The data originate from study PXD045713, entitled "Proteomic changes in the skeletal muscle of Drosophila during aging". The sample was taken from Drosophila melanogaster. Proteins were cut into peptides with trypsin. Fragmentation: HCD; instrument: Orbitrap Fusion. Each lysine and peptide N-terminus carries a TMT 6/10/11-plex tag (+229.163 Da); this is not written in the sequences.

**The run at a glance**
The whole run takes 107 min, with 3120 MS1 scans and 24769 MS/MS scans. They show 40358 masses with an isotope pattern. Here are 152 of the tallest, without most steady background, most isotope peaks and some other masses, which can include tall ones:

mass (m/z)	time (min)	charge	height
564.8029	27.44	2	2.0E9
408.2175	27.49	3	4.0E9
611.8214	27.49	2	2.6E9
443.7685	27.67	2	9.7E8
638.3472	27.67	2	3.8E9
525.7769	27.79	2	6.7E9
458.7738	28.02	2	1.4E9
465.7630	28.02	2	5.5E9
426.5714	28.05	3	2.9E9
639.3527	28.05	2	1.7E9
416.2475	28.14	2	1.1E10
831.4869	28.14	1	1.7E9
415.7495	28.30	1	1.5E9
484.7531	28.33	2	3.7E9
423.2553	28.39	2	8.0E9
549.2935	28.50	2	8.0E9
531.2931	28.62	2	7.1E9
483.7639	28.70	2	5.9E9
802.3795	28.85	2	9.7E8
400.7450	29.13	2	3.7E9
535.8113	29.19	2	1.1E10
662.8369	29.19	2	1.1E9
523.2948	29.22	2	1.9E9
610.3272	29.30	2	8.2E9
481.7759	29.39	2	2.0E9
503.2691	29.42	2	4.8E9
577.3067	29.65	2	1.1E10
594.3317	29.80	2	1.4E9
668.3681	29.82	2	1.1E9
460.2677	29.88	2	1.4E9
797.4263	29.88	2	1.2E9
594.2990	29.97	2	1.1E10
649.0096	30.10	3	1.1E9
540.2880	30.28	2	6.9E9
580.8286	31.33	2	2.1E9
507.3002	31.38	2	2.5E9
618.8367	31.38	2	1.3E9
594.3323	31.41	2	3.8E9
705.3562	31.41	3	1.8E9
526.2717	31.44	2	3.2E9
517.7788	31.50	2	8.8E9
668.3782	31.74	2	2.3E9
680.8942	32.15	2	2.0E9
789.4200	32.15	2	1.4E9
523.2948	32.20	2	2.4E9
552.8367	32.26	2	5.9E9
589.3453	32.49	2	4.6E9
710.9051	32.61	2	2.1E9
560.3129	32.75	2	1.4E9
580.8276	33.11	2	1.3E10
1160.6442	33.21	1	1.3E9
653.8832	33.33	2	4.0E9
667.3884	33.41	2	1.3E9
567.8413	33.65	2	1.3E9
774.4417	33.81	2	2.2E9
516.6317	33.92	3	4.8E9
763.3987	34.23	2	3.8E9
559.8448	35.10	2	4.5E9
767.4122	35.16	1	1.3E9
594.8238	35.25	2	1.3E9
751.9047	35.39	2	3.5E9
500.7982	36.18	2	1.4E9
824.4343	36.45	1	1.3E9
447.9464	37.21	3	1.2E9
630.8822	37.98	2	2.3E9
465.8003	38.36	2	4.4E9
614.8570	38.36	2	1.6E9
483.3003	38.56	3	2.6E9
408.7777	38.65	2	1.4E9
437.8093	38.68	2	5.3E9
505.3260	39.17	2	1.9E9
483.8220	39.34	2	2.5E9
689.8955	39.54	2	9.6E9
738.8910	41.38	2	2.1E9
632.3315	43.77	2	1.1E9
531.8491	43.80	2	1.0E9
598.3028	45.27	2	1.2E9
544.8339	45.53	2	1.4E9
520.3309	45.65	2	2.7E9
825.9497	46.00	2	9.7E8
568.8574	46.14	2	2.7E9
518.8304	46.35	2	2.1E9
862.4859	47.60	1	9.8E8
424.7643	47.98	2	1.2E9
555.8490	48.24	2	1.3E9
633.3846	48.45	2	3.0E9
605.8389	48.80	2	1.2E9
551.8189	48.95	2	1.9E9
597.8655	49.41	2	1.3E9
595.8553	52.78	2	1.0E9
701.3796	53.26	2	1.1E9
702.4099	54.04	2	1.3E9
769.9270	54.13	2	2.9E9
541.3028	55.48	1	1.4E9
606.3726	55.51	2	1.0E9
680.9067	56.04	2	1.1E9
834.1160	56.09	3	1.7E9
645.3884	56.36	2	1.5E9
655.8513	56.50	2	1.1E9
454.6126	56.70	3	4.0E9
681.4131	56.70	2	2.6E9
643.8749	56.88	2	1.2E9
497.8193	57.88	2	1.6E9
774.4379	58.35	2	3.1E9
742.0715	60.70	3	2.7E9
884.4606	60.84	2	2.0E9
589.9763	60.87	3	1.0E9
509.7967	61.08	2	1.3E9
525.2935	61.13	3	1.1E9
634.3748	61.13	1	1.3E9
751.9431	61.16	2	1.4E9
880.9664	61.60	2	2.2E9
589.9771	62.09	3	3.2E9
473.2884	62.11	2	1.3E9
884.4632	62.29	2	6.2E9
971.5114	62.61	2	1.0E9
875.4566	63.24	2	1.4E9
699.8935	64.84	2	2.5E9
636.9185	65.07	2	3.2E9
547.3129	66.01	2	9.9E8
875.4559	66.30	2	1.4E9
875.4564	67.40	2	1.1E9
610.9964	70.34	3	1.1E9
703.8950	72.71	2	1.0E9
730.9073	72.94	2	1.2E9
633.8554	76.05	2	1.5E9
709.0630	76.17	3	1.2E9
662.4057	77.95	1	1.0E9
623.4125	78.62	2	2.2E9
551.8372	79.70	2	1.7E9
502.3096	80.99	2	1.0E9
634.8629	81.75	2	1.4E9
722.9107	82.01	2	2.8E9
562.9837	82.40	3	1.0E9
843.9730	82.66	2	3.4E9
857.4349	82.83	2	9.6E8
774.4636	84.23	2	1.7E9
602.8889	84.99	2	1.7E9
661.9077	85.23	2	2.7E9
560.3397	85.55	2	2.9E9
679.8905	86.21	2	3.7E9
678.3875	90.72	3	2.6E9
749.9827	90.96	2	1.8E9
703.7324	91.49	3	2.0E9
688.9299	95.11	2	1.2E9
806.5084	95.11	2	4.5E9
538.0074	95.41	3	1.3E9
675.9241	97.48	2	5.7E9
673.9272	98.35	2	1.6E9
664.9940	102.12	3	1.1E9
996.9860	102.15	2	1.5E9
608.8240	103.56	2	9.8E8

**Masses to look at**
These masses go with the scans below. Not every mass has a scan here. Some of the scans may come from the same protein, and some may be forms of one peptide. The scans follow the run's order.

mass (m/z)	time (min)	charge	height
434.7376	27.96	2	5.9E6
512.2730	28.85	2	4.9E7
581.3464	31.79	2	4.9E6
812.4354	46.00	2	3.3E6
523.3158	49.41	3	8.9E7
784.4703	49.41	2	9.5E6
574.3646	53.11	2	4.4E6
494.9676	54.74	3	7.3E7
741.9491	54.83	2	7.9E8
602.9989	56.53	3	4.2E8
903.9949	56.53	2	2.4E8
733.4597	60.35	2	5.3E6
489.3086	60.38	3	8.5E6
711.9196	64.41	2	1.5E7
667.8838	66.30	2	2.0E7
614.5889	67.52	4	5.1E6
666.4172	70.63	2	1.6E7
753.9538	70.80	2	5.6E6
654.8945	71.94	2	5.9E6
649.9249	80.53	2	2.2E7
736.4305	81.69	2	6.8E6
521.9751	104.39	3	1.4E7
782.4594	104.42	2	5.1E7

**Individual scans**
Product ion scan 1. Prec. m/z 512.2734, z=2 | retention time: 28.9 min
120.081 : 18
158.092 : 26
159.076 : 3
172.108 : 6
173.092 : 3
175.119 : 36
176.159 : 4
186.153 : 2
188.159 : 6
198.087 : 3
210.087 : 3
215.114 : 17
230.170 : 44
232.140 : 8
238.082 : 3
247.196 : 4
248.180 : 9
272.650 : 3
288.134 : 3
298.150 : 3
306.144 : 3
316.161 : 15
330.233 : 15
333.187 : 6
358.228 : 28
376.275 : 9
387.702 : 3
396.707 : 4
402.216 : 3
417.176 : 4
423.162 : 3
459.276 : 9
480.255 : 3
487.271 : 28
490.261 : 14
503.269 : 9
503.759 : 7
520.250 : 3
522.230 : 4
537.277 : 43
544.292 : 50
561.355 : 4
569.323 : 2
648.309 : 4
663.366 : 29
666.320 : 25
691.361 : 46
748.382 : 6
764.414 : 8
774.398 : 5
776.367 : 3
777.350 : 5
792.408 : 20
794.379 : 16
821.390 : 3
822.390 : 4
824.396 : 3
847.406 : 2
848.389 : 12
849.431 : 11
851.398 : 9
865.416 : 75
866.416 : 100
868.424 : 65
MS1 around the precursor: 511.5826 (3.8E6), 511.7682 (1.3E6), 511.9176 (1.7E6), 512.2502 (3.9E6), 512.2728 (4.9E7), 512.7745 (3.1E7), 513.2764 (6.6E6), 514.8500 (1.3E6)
Top candidate: QEGFTGR [99%]
Source protein: EG:22E5.5 protein (EG:22E5.5, Q7K7B5)
Peak identities: 175.119 = y1, 232.140 = y2, 333.187 = y3, 480.255 = y4, 537.277 = y5, 666.320 = y6, 358.228 = b1, 487.271 = b2, 544.292 = b3, 691.361 = b4, 792.408 = b5, 849.431 = b6, 158.092 = y1-NH3, 215.114 = y2-NH3, 316.161 = y3-NH3, 520.250 = y5-NH3, 648.309 = y6-H2O, 774.398 = b5-H2O, 330.233 = a1, 459.276 = a2, 663.366 = a4, 764.414 = a5, 503.269 = prec-H2O(2+), 503.759 = prec-NH3(2+), 159.076 = TG internal, 288.134 = GFT-H2O internal, 306.144 = GFT internal, 120.081 = imm. F, 230.170 = tag ion

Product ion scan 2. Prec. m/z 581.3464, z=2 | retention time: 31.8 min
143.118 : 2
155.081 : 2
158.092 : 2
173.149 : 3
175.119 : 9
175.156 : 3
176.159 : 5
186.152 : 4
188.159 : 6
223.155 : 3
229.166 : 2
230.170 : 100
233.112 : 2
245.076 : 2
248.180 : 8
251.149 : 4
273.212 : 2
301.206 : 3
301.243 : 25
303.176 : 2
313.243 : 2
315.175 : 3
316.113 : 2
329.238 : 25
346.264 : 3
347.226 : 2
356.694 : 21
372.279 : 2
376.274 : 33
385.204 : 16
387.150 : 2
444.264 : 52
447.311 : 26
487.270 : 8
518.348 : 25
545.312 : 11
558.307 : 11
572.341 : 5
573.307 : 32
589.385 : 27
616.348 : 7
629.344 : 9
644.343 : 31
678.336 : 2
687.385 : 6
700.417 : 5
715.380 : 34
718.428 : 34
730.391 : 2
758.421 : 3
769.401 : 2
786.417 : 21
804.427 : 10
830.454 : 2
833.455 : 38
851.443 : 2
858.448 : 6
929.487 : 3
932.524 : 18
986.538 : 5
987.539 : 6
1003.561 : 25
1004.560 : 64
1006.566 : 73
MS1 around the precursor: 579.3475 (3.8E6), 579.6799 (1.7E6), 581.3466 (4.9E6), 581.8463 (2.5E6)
Top candidate: VDEAAAK [99%]
Source protein: Anon1A4 (Df31, O16043)
Peak identities: 376.274 = y1, 447.311 = y2, 518.348 = y3, 589.385 = y4, 718.428 = y5, 833.455 = y6, 329.238 = b1, 444.264 = b2, 573.307 = b3, 644.343 = b4, 715.380 = b5, 786.417 = b6, 700.417 = y5-H2O, 301.243 = a1, 545.312 = a3, 616.348 = a4, 687.385 = a5, 758.421 = a6, 572.341 = prec-H2O(2+), 245.076 = DE internal, 316.113 = DEA internal, 387.150 = DEAA internal, 230.170 = tag ion

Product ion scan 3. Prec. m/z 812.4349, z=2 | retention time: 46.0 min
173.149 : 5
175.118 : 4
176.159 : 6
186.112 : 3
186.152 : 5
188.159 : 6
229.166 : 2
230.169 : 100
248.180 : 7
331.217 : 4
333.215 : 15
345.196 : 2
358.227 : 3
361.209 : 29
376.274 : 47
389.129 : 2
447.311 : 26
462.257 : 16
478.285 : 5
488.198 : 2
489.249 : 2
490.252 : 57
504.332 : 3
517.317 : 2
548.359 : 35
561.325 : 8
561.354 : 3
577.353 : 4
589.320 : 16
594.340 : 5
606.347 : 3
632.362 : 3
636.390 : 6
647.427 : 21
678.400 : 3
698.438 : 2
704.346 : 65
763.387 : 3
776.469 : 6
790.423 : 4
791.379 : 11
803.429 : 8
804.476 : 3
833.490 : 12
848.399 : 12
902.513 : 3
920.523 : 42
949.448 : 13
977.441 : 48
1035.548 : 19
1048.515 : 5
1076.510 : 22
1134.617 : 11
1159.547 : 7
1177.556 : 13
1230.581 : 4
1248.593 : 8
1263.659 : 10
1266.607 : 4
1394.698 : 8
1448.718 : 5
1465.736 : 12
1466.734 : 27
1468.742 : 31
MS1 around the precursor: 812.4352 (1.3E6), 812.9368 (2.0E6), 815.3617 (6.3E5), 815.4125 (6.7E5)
Top candidate: MEVDSGEVTAK [99%]
Source protein: Piezo-type mechanosensitive ion channel component (Piezo, M9MSG8)
Peak identities: 376.274 = y1, 447.311 = y2, 548.359 = y3, 647.427 = y4, 776.469 = y5, 833.490 = y6, 920.523 = y7, 1035.548 = y8, 1134.617 = y9, 1263.659 = y10, 361.209 = b1, 490.252 = b2, 589.320 = b3, 704.346 = b4, 791.379 = b5, 848.399 = b6, 977.441 = b7, 1076.510 = b8, 1177.556 = b9, 1248.593 = b10, 902.513 = y7-H2O, 1159.547 = b9-H2O, 1230.581 = b10-H2O, 333.215 = a1, 462.257 = a2, 561.325 = a3, 763.387 = a5, 949.448 = a7, 1048.515 = a8, 803.429 = prec-H2O(2+), 389.129 = DSGE internal, 230.169 = tag ion

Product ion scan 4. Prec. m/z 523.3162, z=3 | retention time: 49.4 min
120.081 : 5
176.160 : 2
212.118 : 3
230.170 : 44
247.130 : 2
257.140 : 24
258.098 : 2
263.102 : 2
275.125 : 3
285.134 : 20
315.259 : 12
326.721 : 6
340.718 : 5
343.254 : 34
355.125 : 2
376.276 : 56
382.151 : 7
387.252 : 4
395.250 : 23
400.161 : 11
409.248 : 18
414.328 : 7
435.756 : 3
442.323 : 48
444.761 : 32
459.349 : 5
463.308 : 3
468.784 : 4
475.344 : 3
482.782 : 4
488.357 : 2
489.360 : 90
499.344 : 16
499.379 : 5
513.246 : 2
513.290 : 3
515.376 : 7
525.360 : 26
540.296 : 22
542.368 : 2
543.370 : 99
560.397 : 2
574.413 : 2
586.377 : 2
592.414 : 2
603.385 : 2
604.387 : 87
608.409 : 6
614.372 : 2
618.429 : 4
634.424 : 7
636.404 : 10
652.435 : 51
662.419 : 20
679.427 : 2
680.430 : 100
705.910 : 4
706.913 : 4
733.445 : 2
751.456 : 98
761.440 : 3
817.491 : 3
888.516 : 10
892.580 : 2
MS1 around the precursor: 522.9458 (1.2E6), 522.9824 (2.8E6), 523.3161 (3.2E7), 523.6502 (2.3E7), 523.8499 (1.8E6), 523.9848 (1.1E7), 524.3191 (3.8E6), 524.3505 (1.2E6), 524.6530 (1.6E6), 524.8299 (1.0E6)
Top candidate: LVTHHFDIK [99%]
Source protein: Sorbitol dehydrogenase (Sord1, Q960H1)
Peak identities: 376.276 = y1, 489.360 = y2, 604.387 = y3, 751.456 = y4, 888.516 = y5, 444.761 = y5(2+), 513.290 = y6(2+), 343.254 = b1, 442.323 = b2, 543.370 = b3, 680.430 = b4, 340.718 = b4(2+), 817.491 = b5, 409.248 = b5(2+), 482.782 = b6(2+), 540.296 = b7(2+), 586.377 = y3-H2O, 733.445 = y4-H2O, 435.756 = y5-H2O(2+), 525.360 = b3-H2O, 662.419 = b4-H2O, 315.259 = a1, 414.328 = a2, 515.376 = a3, 652.435 = a4, 247.130 = HH-CO internal, 257.140 = HF-CO internal, 263.102 = FD internal, 275.125 = HH internal, 285.134 = HF internal, 400.161 = HFD internal, 513.246 = HFDI internal, 120.081 = imm. F, 230.170 = tag ion

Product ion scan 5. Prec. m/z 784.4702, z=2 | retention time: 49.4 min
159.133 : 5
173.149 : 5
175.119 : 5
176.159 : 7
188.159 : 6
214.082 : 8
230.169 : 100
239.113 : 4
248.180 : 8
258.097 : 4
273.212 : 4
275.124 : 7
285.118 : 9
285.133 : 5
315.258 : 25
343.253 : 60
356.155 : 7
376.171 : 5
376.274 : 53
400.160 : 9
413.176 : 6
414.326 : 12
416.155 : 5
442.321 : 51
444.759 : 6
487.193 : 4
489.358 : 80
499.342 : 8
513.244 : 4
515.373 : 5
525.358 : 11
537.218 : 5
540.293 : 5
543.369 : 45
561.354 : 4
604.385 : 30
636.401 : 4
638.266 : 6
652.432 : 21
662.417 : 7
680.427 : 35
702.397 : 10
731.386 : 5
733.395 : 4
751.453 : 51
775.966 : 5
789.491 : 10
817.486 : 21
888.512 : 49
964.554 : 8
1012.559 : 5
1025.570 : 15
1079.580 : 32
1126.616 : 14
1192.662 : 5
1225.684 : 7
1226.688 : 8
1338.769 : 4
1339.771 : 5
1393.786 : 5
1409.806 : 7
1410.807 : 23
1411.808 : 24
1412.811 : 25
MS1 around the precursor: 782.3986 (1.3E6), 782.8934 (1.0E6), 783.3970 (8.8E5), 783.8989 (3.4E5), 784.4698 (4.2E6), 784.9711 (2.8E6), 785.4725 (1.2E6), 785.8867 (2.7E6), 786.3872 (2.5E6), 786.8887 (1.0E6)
Same neutral mass as scan 4, at another charge and at about the same time. The peaks in common include that scan's b5, b7(2+), y1, y2, y3, y4, y5 and y5(2+).
Top candidate: LVTHHFDIK [99%]
Source protein: Sorbitol dehydrogenase (Sord1, Q960H1)
Peak identities: 376.274 = y1, 489.358 = y2, 604.385 = y3, 751.453 = y4, 888.512 = y5, 444.759 = y5(2+), 1025.570 = y6, 1126.616 = y7, 1225.684 = y8, 343.253 = b1, 442.321 = b2, 543.369 = b3, 680.427 = b4, 817.486 = b5, 964.554 = b6, 1079.580 = b7, 540.293 = b7(2+), 1192.662 = b8, 525.358 = b3-H2O, 662.417 = b4-H2O, 315.258 = a1, 414.326 = a2, 515.373 = a3, 652.432 = a4, 789.491 = a5, 239.113 = TH internal, 275.124 = HH internal, 285.133 = HF internal, 376.171 = THH internal, 400.160 = HFD internal, 513.244 = HFDI internal, 537.218 = HHFD internal, 230.169 = tag ion, 1226.688 = y8+i

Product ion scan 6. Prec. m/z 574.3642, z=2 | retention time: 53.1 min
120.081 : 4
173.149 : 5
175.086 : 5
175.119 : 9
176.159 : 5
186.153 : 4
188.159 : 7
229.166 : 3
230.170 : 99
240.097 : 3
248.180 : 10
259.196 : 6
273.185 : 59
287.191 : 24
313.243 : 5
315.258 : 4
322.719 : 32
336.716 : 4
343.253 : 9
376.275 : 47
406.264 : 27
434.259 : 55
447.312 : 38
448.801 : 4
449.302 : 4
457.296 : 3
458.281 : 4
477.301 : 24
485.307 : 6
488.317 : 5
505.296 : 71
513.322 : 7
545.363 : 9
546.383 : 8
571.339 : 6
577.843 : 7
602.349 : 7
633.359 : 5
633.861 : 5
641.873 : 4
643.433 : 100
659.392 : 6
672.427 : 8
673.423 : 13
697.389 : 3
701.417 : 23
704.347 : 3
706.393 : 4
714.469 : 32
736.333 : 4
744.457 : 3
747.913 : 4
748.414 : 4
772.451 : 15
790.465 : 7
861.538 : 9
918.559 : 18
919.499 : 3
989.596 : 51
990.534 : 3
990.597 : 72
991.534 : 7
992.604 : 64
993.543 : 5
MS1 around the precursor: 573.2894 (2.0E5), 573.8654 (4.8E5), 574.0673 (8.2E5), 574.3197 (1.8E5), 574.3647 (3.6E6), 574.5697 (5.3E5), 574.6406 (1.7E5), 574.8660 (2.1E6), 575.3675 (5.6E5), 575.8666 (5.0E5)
Top candidate: GFAPVAK [99%]
Source protein: Proton-coupled amino acid transporter-like protein pathetic (path, Q9VT04)
Peak identities: 376.275 = y1, 447.312 = y2, 546.383 = y3, 643.433 = y4, 714.469 = y5, 861.538 = y6, 287.191 = b1, 434.259 = b2, 505.296 = b3, 602.349 = b4, 701.417 = b5, 772.451 = b6, 259.196 = a1, 406.264 = a2, 477.301 = a3, 673.423 = a5, 744.457 = a6, 120.081 = imm. F, 230.170 = tag ion

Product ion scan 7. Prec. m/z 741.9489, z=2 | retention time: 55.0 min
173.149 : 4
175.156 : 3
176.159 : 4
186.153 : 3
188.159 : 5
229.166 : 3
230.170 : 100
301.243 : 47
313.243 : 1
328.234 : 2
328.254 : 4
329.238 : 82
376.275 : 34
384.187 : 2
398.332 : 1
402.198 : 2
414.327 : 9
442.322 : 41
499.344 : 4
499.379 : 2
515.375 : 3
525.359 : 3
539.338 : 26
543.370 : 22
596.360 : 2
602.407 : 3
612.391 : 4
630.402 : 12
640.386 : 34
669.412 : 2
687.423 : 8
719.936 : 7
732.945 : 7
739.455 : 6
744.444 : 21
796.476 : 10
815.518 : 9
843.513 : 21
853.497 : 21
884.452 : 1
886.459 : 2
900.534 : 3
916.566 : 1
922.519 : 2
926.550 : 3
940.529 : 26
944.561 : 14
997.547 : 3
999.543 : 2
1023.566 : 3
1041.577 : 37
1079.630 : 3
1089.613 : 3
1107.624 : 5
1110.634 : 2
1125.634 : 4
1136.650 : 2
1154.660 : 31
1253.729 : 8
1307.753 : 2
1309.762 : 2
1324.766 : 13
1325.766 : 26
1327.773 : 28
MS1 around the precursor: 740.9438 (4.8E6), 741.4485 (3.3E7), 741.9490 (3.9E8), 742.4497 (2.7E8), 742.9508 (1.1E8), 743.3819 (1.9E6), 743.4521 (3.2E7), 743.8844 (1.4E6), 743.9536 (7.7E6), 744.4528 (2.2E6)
Top candidate: VITSGGVTYK [99%]
Source protein: Limpet, isoform J (Lmpt, M9MRX0)
Peak identities: 376.275 = y1, 539.338 = y2, 640.386 = y3, 739.455 = y4, 796.476 = y5, 853.497 = y6, 940.529 = y7, 1041.577 = y8, 1154.660 = y9, 329.238 = b1, 442.322 = b2, 543.370 = b3, 630.402 = b4, 687.423 = b5, 744.444 = b6, 843.513 = b7, 944.561 = b8, 1107.624 = b9, 922.519 = y7-H2O, 1023.566 = y8-H2O, 1136.650 = y9-H2O, 525.359 = b3-H2O, 612.391 = b4-H2O, 669.412 = b5-H2O, 926.550 = b8-H2O, 1089.613 = b9-H2O, 301.243 = a1, 414.327 = a2, 515.375 = a3, 602.407 = a4, 815.518 = a7, 916.566 = a8, 1079.630 = a9, 732.945 = prec-H2O(2+), 230.170 = tag ion

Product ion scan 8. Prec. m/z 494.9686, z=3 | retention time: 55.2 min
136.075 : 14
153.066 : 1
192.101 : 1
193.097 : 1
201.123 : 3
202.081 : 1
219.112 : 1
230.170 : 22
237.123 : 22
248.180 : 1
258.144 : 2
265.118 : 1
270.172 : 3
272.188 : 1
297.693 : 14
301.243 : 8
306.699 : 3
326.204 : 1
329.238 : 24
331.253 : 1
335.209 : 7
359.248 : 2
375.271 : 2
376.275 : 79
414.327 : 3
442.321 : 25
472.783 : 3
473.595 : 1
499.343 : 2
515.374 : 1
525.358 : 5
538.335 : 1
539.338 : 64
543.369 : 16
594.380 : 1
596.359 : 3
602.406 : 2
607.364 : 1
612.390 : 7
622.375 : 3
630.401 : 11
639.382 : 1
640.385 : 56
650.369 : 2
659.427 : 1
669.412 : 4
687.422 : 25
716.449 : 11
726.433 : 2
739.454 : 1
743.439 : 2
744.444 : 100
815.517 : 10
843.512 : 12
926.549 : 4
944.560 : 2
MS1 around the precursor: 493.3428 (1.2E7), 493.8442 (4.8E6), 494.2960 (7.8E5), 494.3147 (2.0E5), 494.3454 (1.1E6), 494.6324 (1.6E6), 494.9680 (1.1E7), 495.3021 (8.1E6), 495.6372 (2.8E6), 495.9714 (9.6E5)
The same neutral mass as scan 7, at another charge and at about the same time. Recurring here: scan 7's b5, b6, b7, b8, y1, y2, y3 and y4.
Top candidate: VITSGGVTYK [99%]
Source protein: Limpet, isoform J (Lmpt, M9MRX0)
Peak identities: 376.275 = y1, 539.338 = y2, 270.172 = y2(2+), 640.385 = y3, 739.454 = y4, 329.238 = b1, 442.321 = b2, 543.369 = b3, 630.401 = b4, 687.422 = b5, 744.444 = b6, 843.512 = b7, 944.560 = b8, 359.248 = y1-NH3, 622.375 = y3-H2O, 525.358 = b3-H2O, 612.390 = b4-H2O, 669.412 = b5-H2O, 726.433 = b6-H2O, 926.549 = b8-H2O, 301.243 = a1, 414.327 = a2, 515.374 = a3, 602.406 = a4, 659.427 = a5, 716.449 = a6, 815.517 = a7, 201.123 = VT internal, 202.081 = SGG internal, 237.123 = TY-CO internal, 258.144 = GVT internal, 265.118 = TY internal, 136.075 = imm. Y, 230.170 = tag ion

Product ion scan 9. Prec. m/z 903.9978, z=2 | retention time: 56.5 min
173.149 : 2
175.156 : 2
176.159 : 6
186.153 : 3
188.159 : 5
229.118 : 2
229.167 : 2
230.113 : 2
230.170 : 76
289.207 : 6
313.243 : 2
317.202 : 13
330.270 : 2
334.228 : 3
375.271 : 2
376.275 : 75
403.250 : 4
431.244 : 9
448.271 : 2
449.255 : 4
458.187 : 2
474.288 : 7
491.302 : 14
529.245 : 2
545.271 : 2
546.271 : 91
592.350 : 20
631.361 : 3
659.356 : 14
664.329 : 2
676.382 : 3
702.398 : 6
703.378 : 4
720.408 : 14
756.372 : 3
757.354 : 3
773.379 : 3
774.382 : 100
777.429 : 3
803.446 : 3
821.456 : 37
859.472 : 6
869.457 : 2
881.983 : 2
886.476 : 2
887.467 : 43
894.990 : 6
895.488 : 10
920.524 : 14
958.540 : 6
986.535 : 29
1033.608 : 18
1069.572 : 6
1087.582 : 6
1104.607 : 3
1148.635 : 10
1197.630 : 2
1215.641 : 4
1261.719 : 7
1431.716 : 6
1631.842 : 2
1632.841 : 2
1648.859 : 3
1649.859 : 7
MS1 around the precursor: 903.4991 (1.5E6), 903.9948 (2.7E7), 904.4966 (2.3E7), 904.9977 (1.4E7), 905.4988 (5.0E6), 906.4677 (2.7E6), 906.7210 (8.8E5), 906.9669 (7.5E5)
Top candidate: SNDIDLVTQTDK [99%]
Source protein: Inositol-1-monophosphatase (Dmel\CG9391, Q7KTW5)
Peak identities: 376.275 = y1, 491.302 = y2, 592.350 = y3, 720.408 = y4, 821.456 = y5, 920.524 = y6, 1033.608 = y7, 1148.635 = y8, 1261.719 = y9, 631.361 = y9(2+), 317.202 = b1, 431.244 = b2, 546.271 = b3, 659.356 = b4, 774.382 = b5, 887.467 = b6, 986.535 = b7, 1087.582 = b8, 1215.641 = b9, 1431.716 = b11, 702.398 = y4-H2O, 703.378 = y4-NH3, 803.446 = y5-H2O, 529.245 = b3-NH3, 756.372 = b5-H2O, 757.354 = b5-NH3, 869.457 = b6-H2O, 1069.572 = b8-H2O, 1197.630 = b9-H2O, 289.207 = a1, 403.250 = a2, 859.472 = a6, 958.540 = a7, 894.990 = prec-H2O(2+), 895.488 = prec-NH3(2+), 229.118 = DI internal, 230.113 = TQ internal, 458.187 = NDID internal, 230.170 = tag ion

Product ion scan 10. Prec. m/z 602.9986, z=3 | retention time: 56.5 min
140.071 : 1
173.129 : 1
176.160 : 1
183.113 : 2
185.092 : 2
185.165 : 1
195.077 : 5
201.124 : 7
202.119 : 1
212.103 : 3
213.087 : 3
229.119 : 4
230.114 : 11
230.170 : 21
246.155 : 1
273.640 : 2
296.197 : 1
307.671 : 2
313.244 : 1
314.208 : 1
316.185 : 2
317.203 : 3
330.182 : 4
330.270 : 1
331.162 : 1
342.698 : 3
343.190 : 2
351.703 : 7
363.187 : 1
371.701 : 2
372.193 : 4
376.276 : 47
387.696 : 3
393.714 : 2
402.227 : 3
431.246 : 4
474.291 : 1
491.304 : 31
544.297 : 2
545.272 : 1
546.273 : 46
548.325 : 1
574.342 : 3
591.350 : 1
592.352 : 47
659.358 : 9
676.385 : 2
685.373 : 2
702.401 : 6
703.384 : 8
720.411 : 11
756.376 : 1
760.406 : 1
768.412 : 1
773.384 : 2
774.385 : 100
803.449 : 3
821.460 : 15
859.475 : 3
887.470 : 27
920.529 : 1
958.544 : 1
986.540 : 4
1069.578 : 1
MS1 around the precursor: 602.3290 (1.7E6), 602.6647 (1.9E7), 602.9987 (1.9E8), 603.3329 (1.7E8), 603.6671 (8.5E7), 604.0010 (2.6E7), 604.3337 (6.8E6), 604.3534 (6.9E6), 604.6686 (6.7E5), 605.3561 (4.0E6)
The same neutral mass as scan 9, at another charge and at about the same time. Recurring here: that scan's b6, b7, y1, y2, y3, y4, y5 and y6.
Top candidate: SNDIDLVTQTDK [99%]
Source protein: Inositol-1-monophosphatase (Dmel\CG9391, Q7KTW5)
Peak identities: 376.276 = y1, 491.304 = y2, 246.155 = y2(2+), 592.352 = y3, 720.411 = y4, 821.460 = y5, 920.529 = y6, 317.203 = b1, 431.246 = b2, 546.273 = b3, 659.358 = b4, 774.385 = b5, 887.470 = b6, 986.540 = b7, 574.342 = y3-H2O, 702.401 = y4-H2O, 703.384 = y4-NH3, 351.703 = y4-H2O(2+), 803.449 = y5-H2O, 402.227 = y5-H2O(2+), 756.376 = b5-H2O, 1069.578 = b8-H2O, 859.475 = a6, 958.544 = a7, 173.129 = VT-CO internal, 183.113 = VT-H2O internal, 201.124 = VT internal, 202.119 = TQ-CO internal, 212.103 = TQ-H2O internal, 229.119 = DI internal, 230.114 = TQ internal, 296.197 = LVT-H2O internal, 314.208 = LVT internal, 331.162 = TQT internal, 230.170 = tag ion

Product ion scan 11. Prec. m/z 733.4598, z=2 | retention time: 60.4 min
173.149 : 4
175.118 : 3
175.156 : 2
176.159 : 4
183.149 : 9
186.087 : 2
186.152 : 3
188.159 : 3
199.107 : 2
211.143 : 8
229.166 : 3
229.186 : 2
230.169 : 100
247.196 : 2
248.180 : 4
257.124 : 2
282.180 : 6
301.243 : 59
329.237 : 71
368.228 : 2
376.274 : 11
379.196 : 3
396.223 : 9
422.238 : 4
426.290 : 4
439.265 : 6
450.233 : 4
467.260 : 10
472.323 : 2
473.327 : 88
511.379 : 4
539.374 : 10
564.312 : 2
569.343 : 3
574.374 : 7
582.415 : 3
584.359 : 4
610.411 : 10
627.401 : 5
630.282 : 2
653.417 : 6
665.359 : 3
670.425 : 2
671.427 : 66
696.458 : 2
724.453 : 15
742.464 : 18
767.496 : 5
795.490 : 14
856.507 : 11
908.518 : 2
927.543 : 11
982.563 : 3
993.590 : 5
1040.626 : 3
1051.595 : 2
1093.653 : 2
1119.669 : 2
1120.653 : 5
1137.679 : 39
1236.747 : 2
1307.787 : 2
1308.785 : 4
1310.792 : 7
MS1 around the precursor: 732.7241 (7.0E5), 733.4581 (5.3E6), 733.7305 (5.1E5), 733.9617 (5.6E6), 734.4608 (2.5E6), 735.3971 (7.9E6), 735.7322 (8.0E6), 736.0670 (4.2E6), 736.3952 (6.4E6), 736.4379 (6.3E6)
Top candidate: VPLANAPTPK [99%]
Source protein: Receptor expression enhancing protein A, isoform I (ReepA, A0A0B4JCU3)
Peak identities: 376.274 = y1, 473.327 = y2, 574.374 = y3, 671.427 = y4, 742.464 = y5, 856.507 = y6, 927.543 = y7, 1040.626 = y8, 1137.679 = y9, 569.343 = y9(2+), 329.237 = b1, 426.290 = b2, 539.374 = b3, 610.411 = b4, 724.453 = b5, 795.490 = b6, 993.590 = b8, 653.417 = y4-H2O, 1119.669 = y9-H2O, 1120.653 = y9-NH3, 301.243 = a1, 511.379 = a3, 582.415 = a4, 696.458 = a5, 767.496 = a6, 183.149 = PL-CO internal, 186.087 = AN internal, 199.107 = PT internal, 211.143 = PL internal, 257.124 = ANA internal, 282.180 = PLA internal, 396.223 = PLAN internal, 467.260 = PLANA internal, 564.312 = PLANAP internal, 230.169 = tag ion

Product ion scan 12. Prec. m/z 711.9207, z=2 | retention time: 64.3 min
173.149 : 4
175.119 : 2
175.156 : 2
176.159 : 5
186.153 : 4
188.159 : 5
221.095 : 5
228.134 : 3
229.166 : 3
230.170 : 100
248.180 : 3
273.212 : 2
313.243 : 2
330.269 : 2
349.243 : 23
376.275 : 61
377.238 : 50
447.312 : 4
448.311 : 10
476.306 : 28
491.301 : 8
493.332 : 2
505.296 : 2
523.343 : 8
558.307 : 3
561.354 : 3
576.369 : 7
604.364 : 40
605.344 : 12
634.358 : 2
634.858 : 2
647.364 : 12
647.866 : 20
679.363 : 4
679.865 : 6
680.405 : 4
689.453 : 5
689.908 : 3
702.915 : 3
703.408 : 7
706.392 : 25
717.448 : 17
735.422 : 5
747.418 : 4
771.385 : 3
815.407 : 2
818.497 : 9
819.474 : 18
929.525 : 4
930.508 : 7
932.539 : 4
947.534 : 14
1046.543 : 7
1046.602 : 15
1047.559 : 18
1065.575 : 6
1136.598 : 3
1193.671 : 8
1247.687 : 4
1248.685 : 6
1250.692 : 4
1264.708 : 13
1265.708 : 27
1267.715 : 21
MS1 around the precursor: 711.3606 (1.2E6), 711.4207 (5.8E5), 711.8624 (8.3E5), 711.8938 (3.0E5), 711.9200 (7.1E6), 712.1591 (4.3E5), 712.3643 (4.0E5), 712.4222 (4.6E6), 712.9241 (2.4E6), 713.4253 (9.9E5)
Top candidate: FVQLTNDK [99%]
Source protein: RE72291p (GM130, Q8IGK8)
Peak identities: 376.275 = y1, 491.301 = y2, 605.344 = y3, 706.392 = y4, 819.474 = y5, 947.534 = y6, 1046.602 = y7, 377.238 = b1, 476.306 = b2, 604.364 = b3, 717.448 = b4, 818.497 = b5, 932.539 = b6, 1047.559 = b7, 929.525 = y6-H2O, 930.508 = y6-NH3, 349.243 = a1, 448.311 = a2, 576.369 = a3, 689.453 = a4, 702.915 = prec-H2O(2+), 703.408 = prec-NH3(2+), 228.134 = VQ internal, 230.170 = tag ion

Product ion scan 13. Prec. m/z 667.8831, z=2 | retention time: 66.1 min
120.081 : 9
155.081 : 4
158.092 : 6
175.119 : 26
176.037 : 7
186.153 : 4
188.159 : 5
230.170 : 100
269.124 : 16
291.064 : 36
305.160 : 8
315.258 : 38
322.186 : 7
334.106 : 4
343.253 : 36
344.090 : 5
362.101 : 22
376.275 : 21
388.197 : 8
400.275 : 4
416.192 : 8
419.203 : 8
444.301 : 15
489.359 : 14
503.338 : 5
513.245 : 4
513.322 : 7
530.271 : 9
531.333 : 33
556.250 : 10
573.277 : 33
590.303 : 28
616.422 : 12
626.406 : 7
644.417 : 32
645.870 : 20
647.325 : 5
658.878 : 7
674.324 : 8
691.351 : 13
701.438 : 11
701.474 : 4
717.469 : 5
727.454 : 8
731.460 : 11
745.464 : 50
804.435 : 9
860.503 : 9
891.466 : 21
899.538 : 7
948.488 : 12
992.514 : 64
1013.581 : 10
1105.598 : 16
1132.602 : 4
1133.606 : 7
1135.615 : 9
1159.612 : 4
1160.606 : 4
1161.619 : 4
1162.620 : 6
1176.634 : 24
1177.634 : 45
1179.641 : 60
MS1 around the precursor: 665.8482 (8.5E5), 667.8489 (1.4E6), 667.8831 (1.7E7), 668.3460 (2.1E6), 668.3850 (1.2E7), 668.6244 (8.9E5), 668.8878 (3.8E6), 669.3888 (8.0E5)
Top candidate: ITSITPGNFR [99%]
Source protein: Probable cytochrome P450 12b2, mitochondrial (Cyp12b2, Q9V8M2)
Peak identities: 175.119 = y1, 322.186 = y2, 590.303 = y5, 691.351 = y6, 804.435 = y7, 891.466 = y8, 992.514 = y9, 343.253 = b1, 444.301 = b2, 531.333 = b3, 644.417 = b4, 745.464 = b5, 899.538 = b7, 1013.581 = b8, 158.092 = y1-NH3, 305.160 = y2-NH3, 419.203 = y3-NH3, 573.277 = y5-NH3, 674.324 = y6-NH3, 513.322 = b3-H2O, 626.406 = b4-H2O, 727.454 = b5-H2O, 315.258 = a1, 503.338 = a3, 616.422 = a4, 717.469 = a5, 658.878 = prec-H2O(2+), 155.081 = PG internal, 269.124 = PGN internal, 416.192 = PGNF internal, 120.081 = imm. F, 230.170 = tag ion

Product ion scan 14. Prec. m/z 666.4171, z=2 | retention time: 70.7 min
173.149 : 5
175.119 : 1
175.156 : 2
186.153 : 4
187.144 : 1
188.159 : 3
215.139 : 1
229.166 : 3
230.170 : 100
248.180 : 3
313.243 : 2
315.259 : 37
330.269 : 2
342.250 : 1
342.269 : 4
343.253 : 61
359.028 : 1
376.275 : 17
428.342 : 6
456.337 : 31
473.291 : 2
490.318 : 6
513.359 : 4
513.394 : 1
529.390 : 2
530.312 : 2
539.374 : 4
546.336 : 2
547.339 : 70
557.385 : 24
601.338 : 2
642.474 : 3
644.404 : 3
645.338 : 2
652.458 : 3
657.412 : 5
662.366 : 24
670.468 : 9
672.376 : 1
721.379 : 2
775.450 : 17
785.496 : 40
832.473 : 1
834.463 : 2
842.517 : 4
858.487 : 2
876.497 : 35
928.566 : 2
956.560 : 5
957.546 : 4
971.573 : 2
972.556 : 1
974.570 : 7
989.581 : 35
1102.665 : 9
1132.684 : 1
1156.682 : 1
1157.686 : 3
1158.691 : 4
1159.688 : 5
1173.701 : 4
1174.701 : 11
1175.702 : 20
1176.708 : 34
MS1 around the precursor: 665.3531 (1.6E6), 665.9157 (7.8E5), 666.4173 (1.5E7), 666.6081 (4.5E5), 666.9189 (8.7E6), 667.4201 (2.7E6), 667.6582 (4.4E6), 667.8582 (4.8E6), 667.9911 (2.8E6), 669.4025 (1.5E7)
Top candidate: ILTLDGNK [70%]
Peak identities: 376.275 = y1, 490.318 = y2, 547.339 = y3, 662.366 = y4, 775.450 = y5, 876.497 = y6, 989.581 = y7, 343.253 = b1, 456.337 = b2, 557.385 = b3, 670.468 = b4, 785.496 = b5, 842.517 = b6, 956.560 = b7, 473.291 = y2-NH3, 530.312 = y3-NH3, 645.338 = y4-NH3, 858.487 = y6-H2O, 971.573 = y7-H2O, 972.556 = y7-NH3, 539.374 = b3-H2O, 652.458 = b4-H2O, 315.259 = a1, 428.342 = a2, 529.390 = a3, 642.474 = a4, 928.566 = a7, 657.412 = prec-H2O(2+), 187.144 = LT-CO internal, 215.139 = LT internal, 230.170 = tag ion

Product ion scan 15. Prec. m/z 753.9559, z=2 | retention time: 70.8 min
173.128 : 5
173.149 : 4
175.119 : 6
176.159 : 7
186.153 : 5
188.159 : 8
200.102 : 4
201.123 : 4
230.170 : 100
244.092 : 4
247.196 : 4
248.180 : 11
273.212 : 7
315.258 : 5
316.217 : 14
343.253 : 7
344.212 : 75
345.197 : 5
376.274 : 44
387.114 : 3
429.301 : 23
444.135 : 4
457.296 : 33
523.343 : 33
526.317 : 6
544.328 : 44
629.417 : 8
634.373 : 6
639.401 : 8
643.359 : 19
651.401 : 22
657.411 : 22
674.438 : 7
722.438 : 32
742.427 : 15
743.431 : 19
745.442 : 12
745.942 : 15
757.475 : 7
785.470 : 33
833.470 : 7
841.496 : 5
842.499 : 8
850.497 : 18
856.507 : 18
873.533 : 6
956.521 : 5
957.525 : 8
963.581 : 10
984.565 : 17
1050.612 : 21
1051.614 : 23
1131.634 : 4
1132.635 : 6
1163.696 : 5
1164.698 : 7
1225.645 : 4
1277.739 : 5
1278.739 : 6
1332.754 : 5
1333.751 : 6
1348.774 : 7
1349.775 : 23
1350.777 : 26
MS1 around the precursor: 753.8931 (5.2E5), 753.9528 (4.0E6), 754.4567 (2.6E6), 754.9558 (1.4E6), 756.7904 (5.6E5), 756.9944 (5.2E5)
Top candidate: NISLQAQFK [99%]
Source protein: RE72291p (GM130, Q8IGK8)
Peak identities: 376.274 = y1, 523.343 = y2, 651.401 = y3, 722.438 = y4, 850.497 = y5, 963.581 = y6, 1050.612 = y7, 1163.696 = y8, 344.212 = b1, 457.296 = b2, 544.328 = b3, 657.411 = b4, 785.470 = b5, 856.507 = b6, 984.565 = b7, 1131.634 = b8, 634.373 = y3-NH3, 833.470 = y5-NH3, 526.317 = b3-H2O, 639.401 = b4-H2O, 316.217 = a1, 429.301 = a2, 629.417 = a4, 757.475 = a5, 745.442 = prec-NH3(2+), 173.128 = IS-CO internal, 200.102 = QA internal, 201.123 = IS internal, 230.170 = tag ion, 745.942 = prec-NH3(2+)+i, 1051.614 = y7+i, 1132.635 = b8+i, 1164.698 = y8+i

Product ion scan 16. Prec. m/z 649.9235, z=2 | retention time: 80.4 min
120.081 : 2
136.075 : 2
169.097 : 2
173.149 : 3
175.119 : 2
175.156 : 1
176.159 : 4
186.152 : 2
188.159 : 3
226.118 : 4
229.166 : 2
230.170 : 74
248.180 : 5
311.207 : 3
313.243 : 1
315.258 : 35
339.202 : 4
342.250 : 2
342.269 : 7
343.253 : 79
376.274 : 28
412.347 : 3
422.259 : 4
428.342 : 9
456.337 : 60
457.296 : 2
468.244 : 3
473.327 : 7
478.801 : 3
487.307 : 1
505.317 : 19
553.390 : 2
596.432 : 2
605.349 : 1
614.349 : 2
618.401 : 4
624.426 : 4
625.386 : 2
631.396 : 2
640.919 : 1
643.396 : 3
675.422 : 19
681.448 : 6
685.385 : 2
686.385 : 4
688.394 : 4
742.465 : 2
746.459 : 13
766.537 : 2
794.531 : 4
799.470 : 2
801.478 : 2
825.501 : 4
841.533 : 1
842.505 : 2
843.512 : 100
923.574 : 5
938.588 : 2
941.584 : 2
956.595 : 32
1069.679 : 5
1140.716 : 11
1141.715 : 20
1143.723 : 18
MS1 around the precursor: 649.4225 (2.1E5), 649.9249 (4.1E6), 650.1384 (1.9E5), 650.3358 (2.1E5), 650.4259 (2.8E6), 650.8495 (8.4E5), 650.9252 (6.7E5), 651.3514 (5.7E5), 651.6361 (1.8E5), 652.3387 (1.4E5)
Top candidate: ILPAGIEK [99%]
Source protein: Queuosine 5'-phosphate N-glycosylase/hydrolase (Dmel\CG9752, Q9W2I2)
Peak identities: 376.274 = y1, 505.317 = y2, 618.401 = y3, 675.422 = y4, 746.459 = y5, 843.512 = y6, 422.259 = y6(2+), 956.595 = y7, 478.801 = y7(2+), 343.253 = b1, 456.337 = b2, 553.390 = b3, 624.426 = b4, 681.448 = b5, 794.531 = b6, 923.574 = b7, 487.307 = y2-H2O, 825.501 = y6-H2O, 938.588 = y7-H2O, 315.258 = a1, 428.342 = a2, 596.432 = a4, 766.537 = a6, 640.919 = prec-H2O(2+), 169.097 = PA internal, 226.118 = PAG internal, 339.202 = LPAG internal, 468.244 = PAGIE internal, 230.170 = tag ion

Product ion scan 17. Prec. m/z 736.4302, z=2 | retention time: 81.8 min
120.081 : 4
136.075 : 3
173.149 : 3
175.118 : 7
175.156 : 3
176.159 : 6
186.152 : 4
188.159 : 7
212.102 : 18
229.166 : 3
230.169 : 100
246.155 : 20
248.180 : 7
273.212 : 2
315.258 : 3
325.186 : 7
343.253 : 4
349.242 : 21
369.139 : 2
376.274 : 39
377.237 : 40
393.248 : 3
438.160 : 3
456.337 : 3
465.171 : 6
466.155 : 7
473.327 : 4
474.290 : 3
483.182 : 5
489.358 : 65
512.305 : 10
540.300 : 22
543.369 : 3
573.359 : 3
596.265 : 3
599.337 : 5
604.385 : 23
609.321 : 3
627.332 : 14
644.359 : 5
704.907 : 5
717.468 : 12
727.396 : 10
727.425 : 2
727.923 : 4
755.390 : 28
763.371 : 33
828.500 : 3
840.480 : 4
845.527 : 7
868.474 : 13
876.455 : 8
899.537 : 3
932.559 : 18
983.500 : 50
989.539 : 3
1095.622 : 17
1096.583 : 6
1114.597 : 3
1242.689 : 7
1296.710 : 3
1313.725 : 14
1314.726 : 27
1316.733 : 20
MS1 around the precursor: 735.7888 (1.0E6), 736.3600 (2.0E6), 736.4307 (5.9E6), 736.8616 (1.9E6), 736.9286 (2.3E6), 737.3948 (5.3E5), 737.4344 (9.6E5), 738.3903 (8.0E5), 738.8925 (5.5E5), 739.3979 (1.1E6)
Top candidate: FYSQIDLK [99%]
Source protein: Queuosine 5'-phosphate N-glycosylase/hydrolase (Dmel\CG9752, Q9W2I2)
Peak identities: 376.274 = y1, 489.358 = y2, 604.385 = y3, 717.468 = y4, 845.527 = y5, 932.559 = y6, 1095.622 = y7, 377.237 = b1, 540.300 = b2, 627.332 = b3, 755.390 = b4, 868.474 = b5, 983.500 = b6, 1096.583 = b7, 828.500 = y5-NH3, 609.321 = b3-H2O, 349.242 = a1, 512.305 = a2, 599.337 = a3, 727.396 = a4, 840.480 = a5, 727.425 = prec-H2O(2+), 727.923 = prec-NH3(2+), 120.081 = imm. F, 136.075 = imm. Y, 230.169 = tag ion

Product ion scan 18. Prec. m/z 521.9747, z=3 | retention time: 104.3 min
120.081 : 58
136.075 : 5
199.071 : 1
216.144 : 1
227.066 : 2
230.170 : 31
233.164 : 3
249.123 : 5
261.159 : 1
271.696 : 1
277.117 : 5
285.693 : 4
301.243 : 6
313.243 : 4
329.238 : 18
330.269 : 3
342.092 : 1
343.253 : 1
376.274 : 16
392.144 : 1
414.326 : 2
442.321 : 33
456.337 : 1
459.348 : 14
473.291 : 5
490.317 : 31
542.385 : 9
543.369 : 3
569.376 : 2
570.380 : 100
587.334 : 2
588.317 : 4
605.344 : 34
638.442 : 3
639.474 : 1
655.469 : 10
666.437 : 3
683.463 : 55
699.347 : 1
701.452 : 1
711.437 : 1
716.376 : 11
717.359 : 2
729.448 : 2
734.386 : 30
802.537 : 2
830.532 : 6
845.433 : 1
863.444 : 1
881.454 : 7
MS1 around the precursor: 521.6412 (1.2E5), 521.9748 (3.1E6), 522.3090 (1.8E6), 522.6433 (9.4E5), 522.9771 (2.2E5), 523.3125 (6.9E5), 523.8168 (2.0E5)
Top candidate: VLQLFEDNK [99%]
Source protein: EG:22E5.5 protein (EG:22E5.5, Q7K7B5)
Peak identities: 376.274 = y1, 490.317 = y2, 605.344 = y3, 734.386 = y4, 881.454 = y5, 329.238 = b1, 442.321 = b2, 570.380 = b3, 683.463 = b4, 830.532 = b5, 473.291 = y2-NH3, 587.334 = y3-H2O, 588.317 = y3-NH3, 716.376 = y4-H2O, 717.359 = y4-NH3, 863.444 = y5-H2O, 666.437 = b4-NH3, 301.243 = a1, 414.326 = a2, 542.385 = a3, 655.469 = a4, 802.537 = a5, 233.164 = LF-CO internal, 249.123 = FE-CO internal, 261.159 = LF internal, 277.117 = FE internal, 392.144 = FED internal, 120.081 = imm. F, 230.170 = tag ion

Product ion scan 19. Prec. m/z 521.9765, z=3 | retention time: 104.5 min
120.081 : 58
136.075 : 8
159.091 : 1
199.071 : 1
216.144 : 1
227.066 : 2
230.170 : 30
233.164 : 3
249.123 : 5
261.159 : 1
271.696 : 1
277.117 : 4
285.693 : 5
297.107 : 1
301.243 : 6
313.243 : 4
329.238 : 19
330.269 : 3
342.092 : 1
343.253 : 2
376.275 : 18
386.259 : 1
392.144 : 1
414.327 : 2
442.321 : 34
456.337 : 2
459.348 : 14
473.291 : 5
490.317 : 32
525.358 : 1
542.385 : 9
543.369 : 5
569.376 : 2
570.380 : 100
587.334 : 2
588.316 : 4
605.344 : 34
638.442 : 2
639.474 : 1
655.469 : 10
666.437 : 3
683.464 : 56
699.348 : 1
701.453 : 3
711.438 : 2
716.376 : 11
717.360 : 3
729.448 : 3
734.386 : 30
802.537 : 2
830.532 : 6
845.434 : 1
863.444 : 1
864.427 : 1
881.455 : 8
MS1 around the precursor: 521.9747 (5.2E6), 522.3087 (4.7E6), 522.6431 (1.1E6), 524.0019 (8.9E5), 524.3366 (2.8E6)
The same precursor as scan 18 and at about the same time. Recurring here: scan 18's b3, b4, b5, y1, y2, y3, y4 and y5.
Top candidate: VLQLFEDNK [99%]
Source protein: EG:22E5.5 protein (EG:22E5.5, Q7K7B5)
Peak identities: 376.275 = y1, 490.317 = y2, 605.344 = y3, 734.386 = y4, 881.455 = y5, 329.238 = b1, 442.321 = b2, 570.380 = b3, 683.464 = b4, 830.532 = b5, 473.291 = y2-NH3, 587.334 = y3-H2O, 588.316 = y3-NH3, 716.376 = y4-H2O, 717.360 = y4-NH3, 863.444 = y5-H2O, 864.427 = y5-NH3, 666.437 = b4-NH3, 301.243 = a1, 414.327 = a2, 542.385 = a3, 655.469 = a4, 802.537 = a5, 233.164 = LF-CO internal, 249.123 = FE-CO internal, 261.159 = LF internal, 277.117 = FE internal, 392.144 = FED internal, 120.081 = imm. F, 230.170 = tag ion

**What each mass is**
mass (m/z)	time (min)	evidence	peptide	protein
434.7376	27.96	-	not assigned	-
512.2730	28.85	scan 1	QEGFTGR	EG:22E5.5
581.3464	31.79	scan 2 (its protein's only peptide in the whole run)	VDEAAAK	Df31 (rests on one peptide)
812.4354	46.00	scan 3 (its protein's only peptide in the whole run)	MEVDSGEVTAK	Piezo (rests on one peptide)
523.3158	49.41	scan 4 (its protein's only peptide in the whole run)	LVTHHFDIK	Sord1 (rests on one peptide)
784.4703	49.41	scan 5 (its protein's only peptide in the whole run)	LVTHHFDIK	Sord1 (rests on one peptide)
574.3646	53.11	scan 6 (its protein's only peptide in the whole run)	GFAPVAK	path (rests on one peptide)
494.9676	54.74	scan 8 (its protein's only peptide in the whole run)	VITSGGVTYK	Lmpt (rests on one peptide)
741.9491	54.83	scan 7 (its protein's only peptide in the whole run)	VITSGGVTYK	Lmpt (rests on one peptide)
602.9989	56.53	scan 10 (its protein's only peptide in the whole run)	SNDIDLVTQTDK	Inositol-1-monophosphatase (Q7KTW5) (rests on one peptide)
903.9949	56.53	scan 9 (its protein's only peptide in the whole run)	SNDIDLVTQTDK	Inositol-1-monophosphatase (Q7KTW5) (rests on one peptide)
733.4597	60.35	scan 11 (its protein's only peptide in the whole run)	VPLANAPTPK	ReepA (rests on one peptide)
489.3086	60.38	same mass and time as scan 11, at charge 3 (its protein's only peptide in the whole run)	VPLANAPTPK	ReepA (rests on one peptide)
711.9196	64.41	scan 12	FVQLTNDK	GM130
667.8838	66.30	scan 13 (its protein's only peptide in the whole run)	ITSITPGNFR	Cyp12b2 (rests on one peptide)
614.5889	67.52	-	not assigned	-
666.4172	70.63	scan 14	ILTLDGNK (uncertain)	-
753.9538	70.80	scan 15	NISLQAQFK	GM130
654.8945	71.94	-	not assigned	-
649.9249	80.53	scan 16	ILPAGIEK	Queuosine 5'-phosphate N-glycosylase/hydrolase (Q9W2I2)
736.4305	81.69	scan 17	FYSQIDLK	Queuosine 5'-phosphate N-glycosylase/hydrolase (Q9W2I2)
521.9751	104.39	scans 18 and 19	VLQLFEDNK	EG:22E5.5
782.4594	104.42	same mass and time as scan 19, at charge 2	VLQLFEDNK	EG:22E5.5

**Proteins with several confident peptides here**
- Scans 1, 18 and 19: 2 peptides of EG:22E5.5 protein (EG:22E5.5, Q7K7B5). These scans cover residues 272-278 and 438-446 of its 665 residues.
- Scans 12 and 15: 2 peptides of RE72291p (GM130, Q8IGK8). These scans cover residues 373-381 and 490-497 of its 840 residues.
- Scans 16 and 17: 2 peptides of Queuosine 5'-phosphate N-glycosylase/hydrolase (Dmel\CG9752, Q9W2I2). These scans cover residues 24-31 and 121-128 of its 343 residues.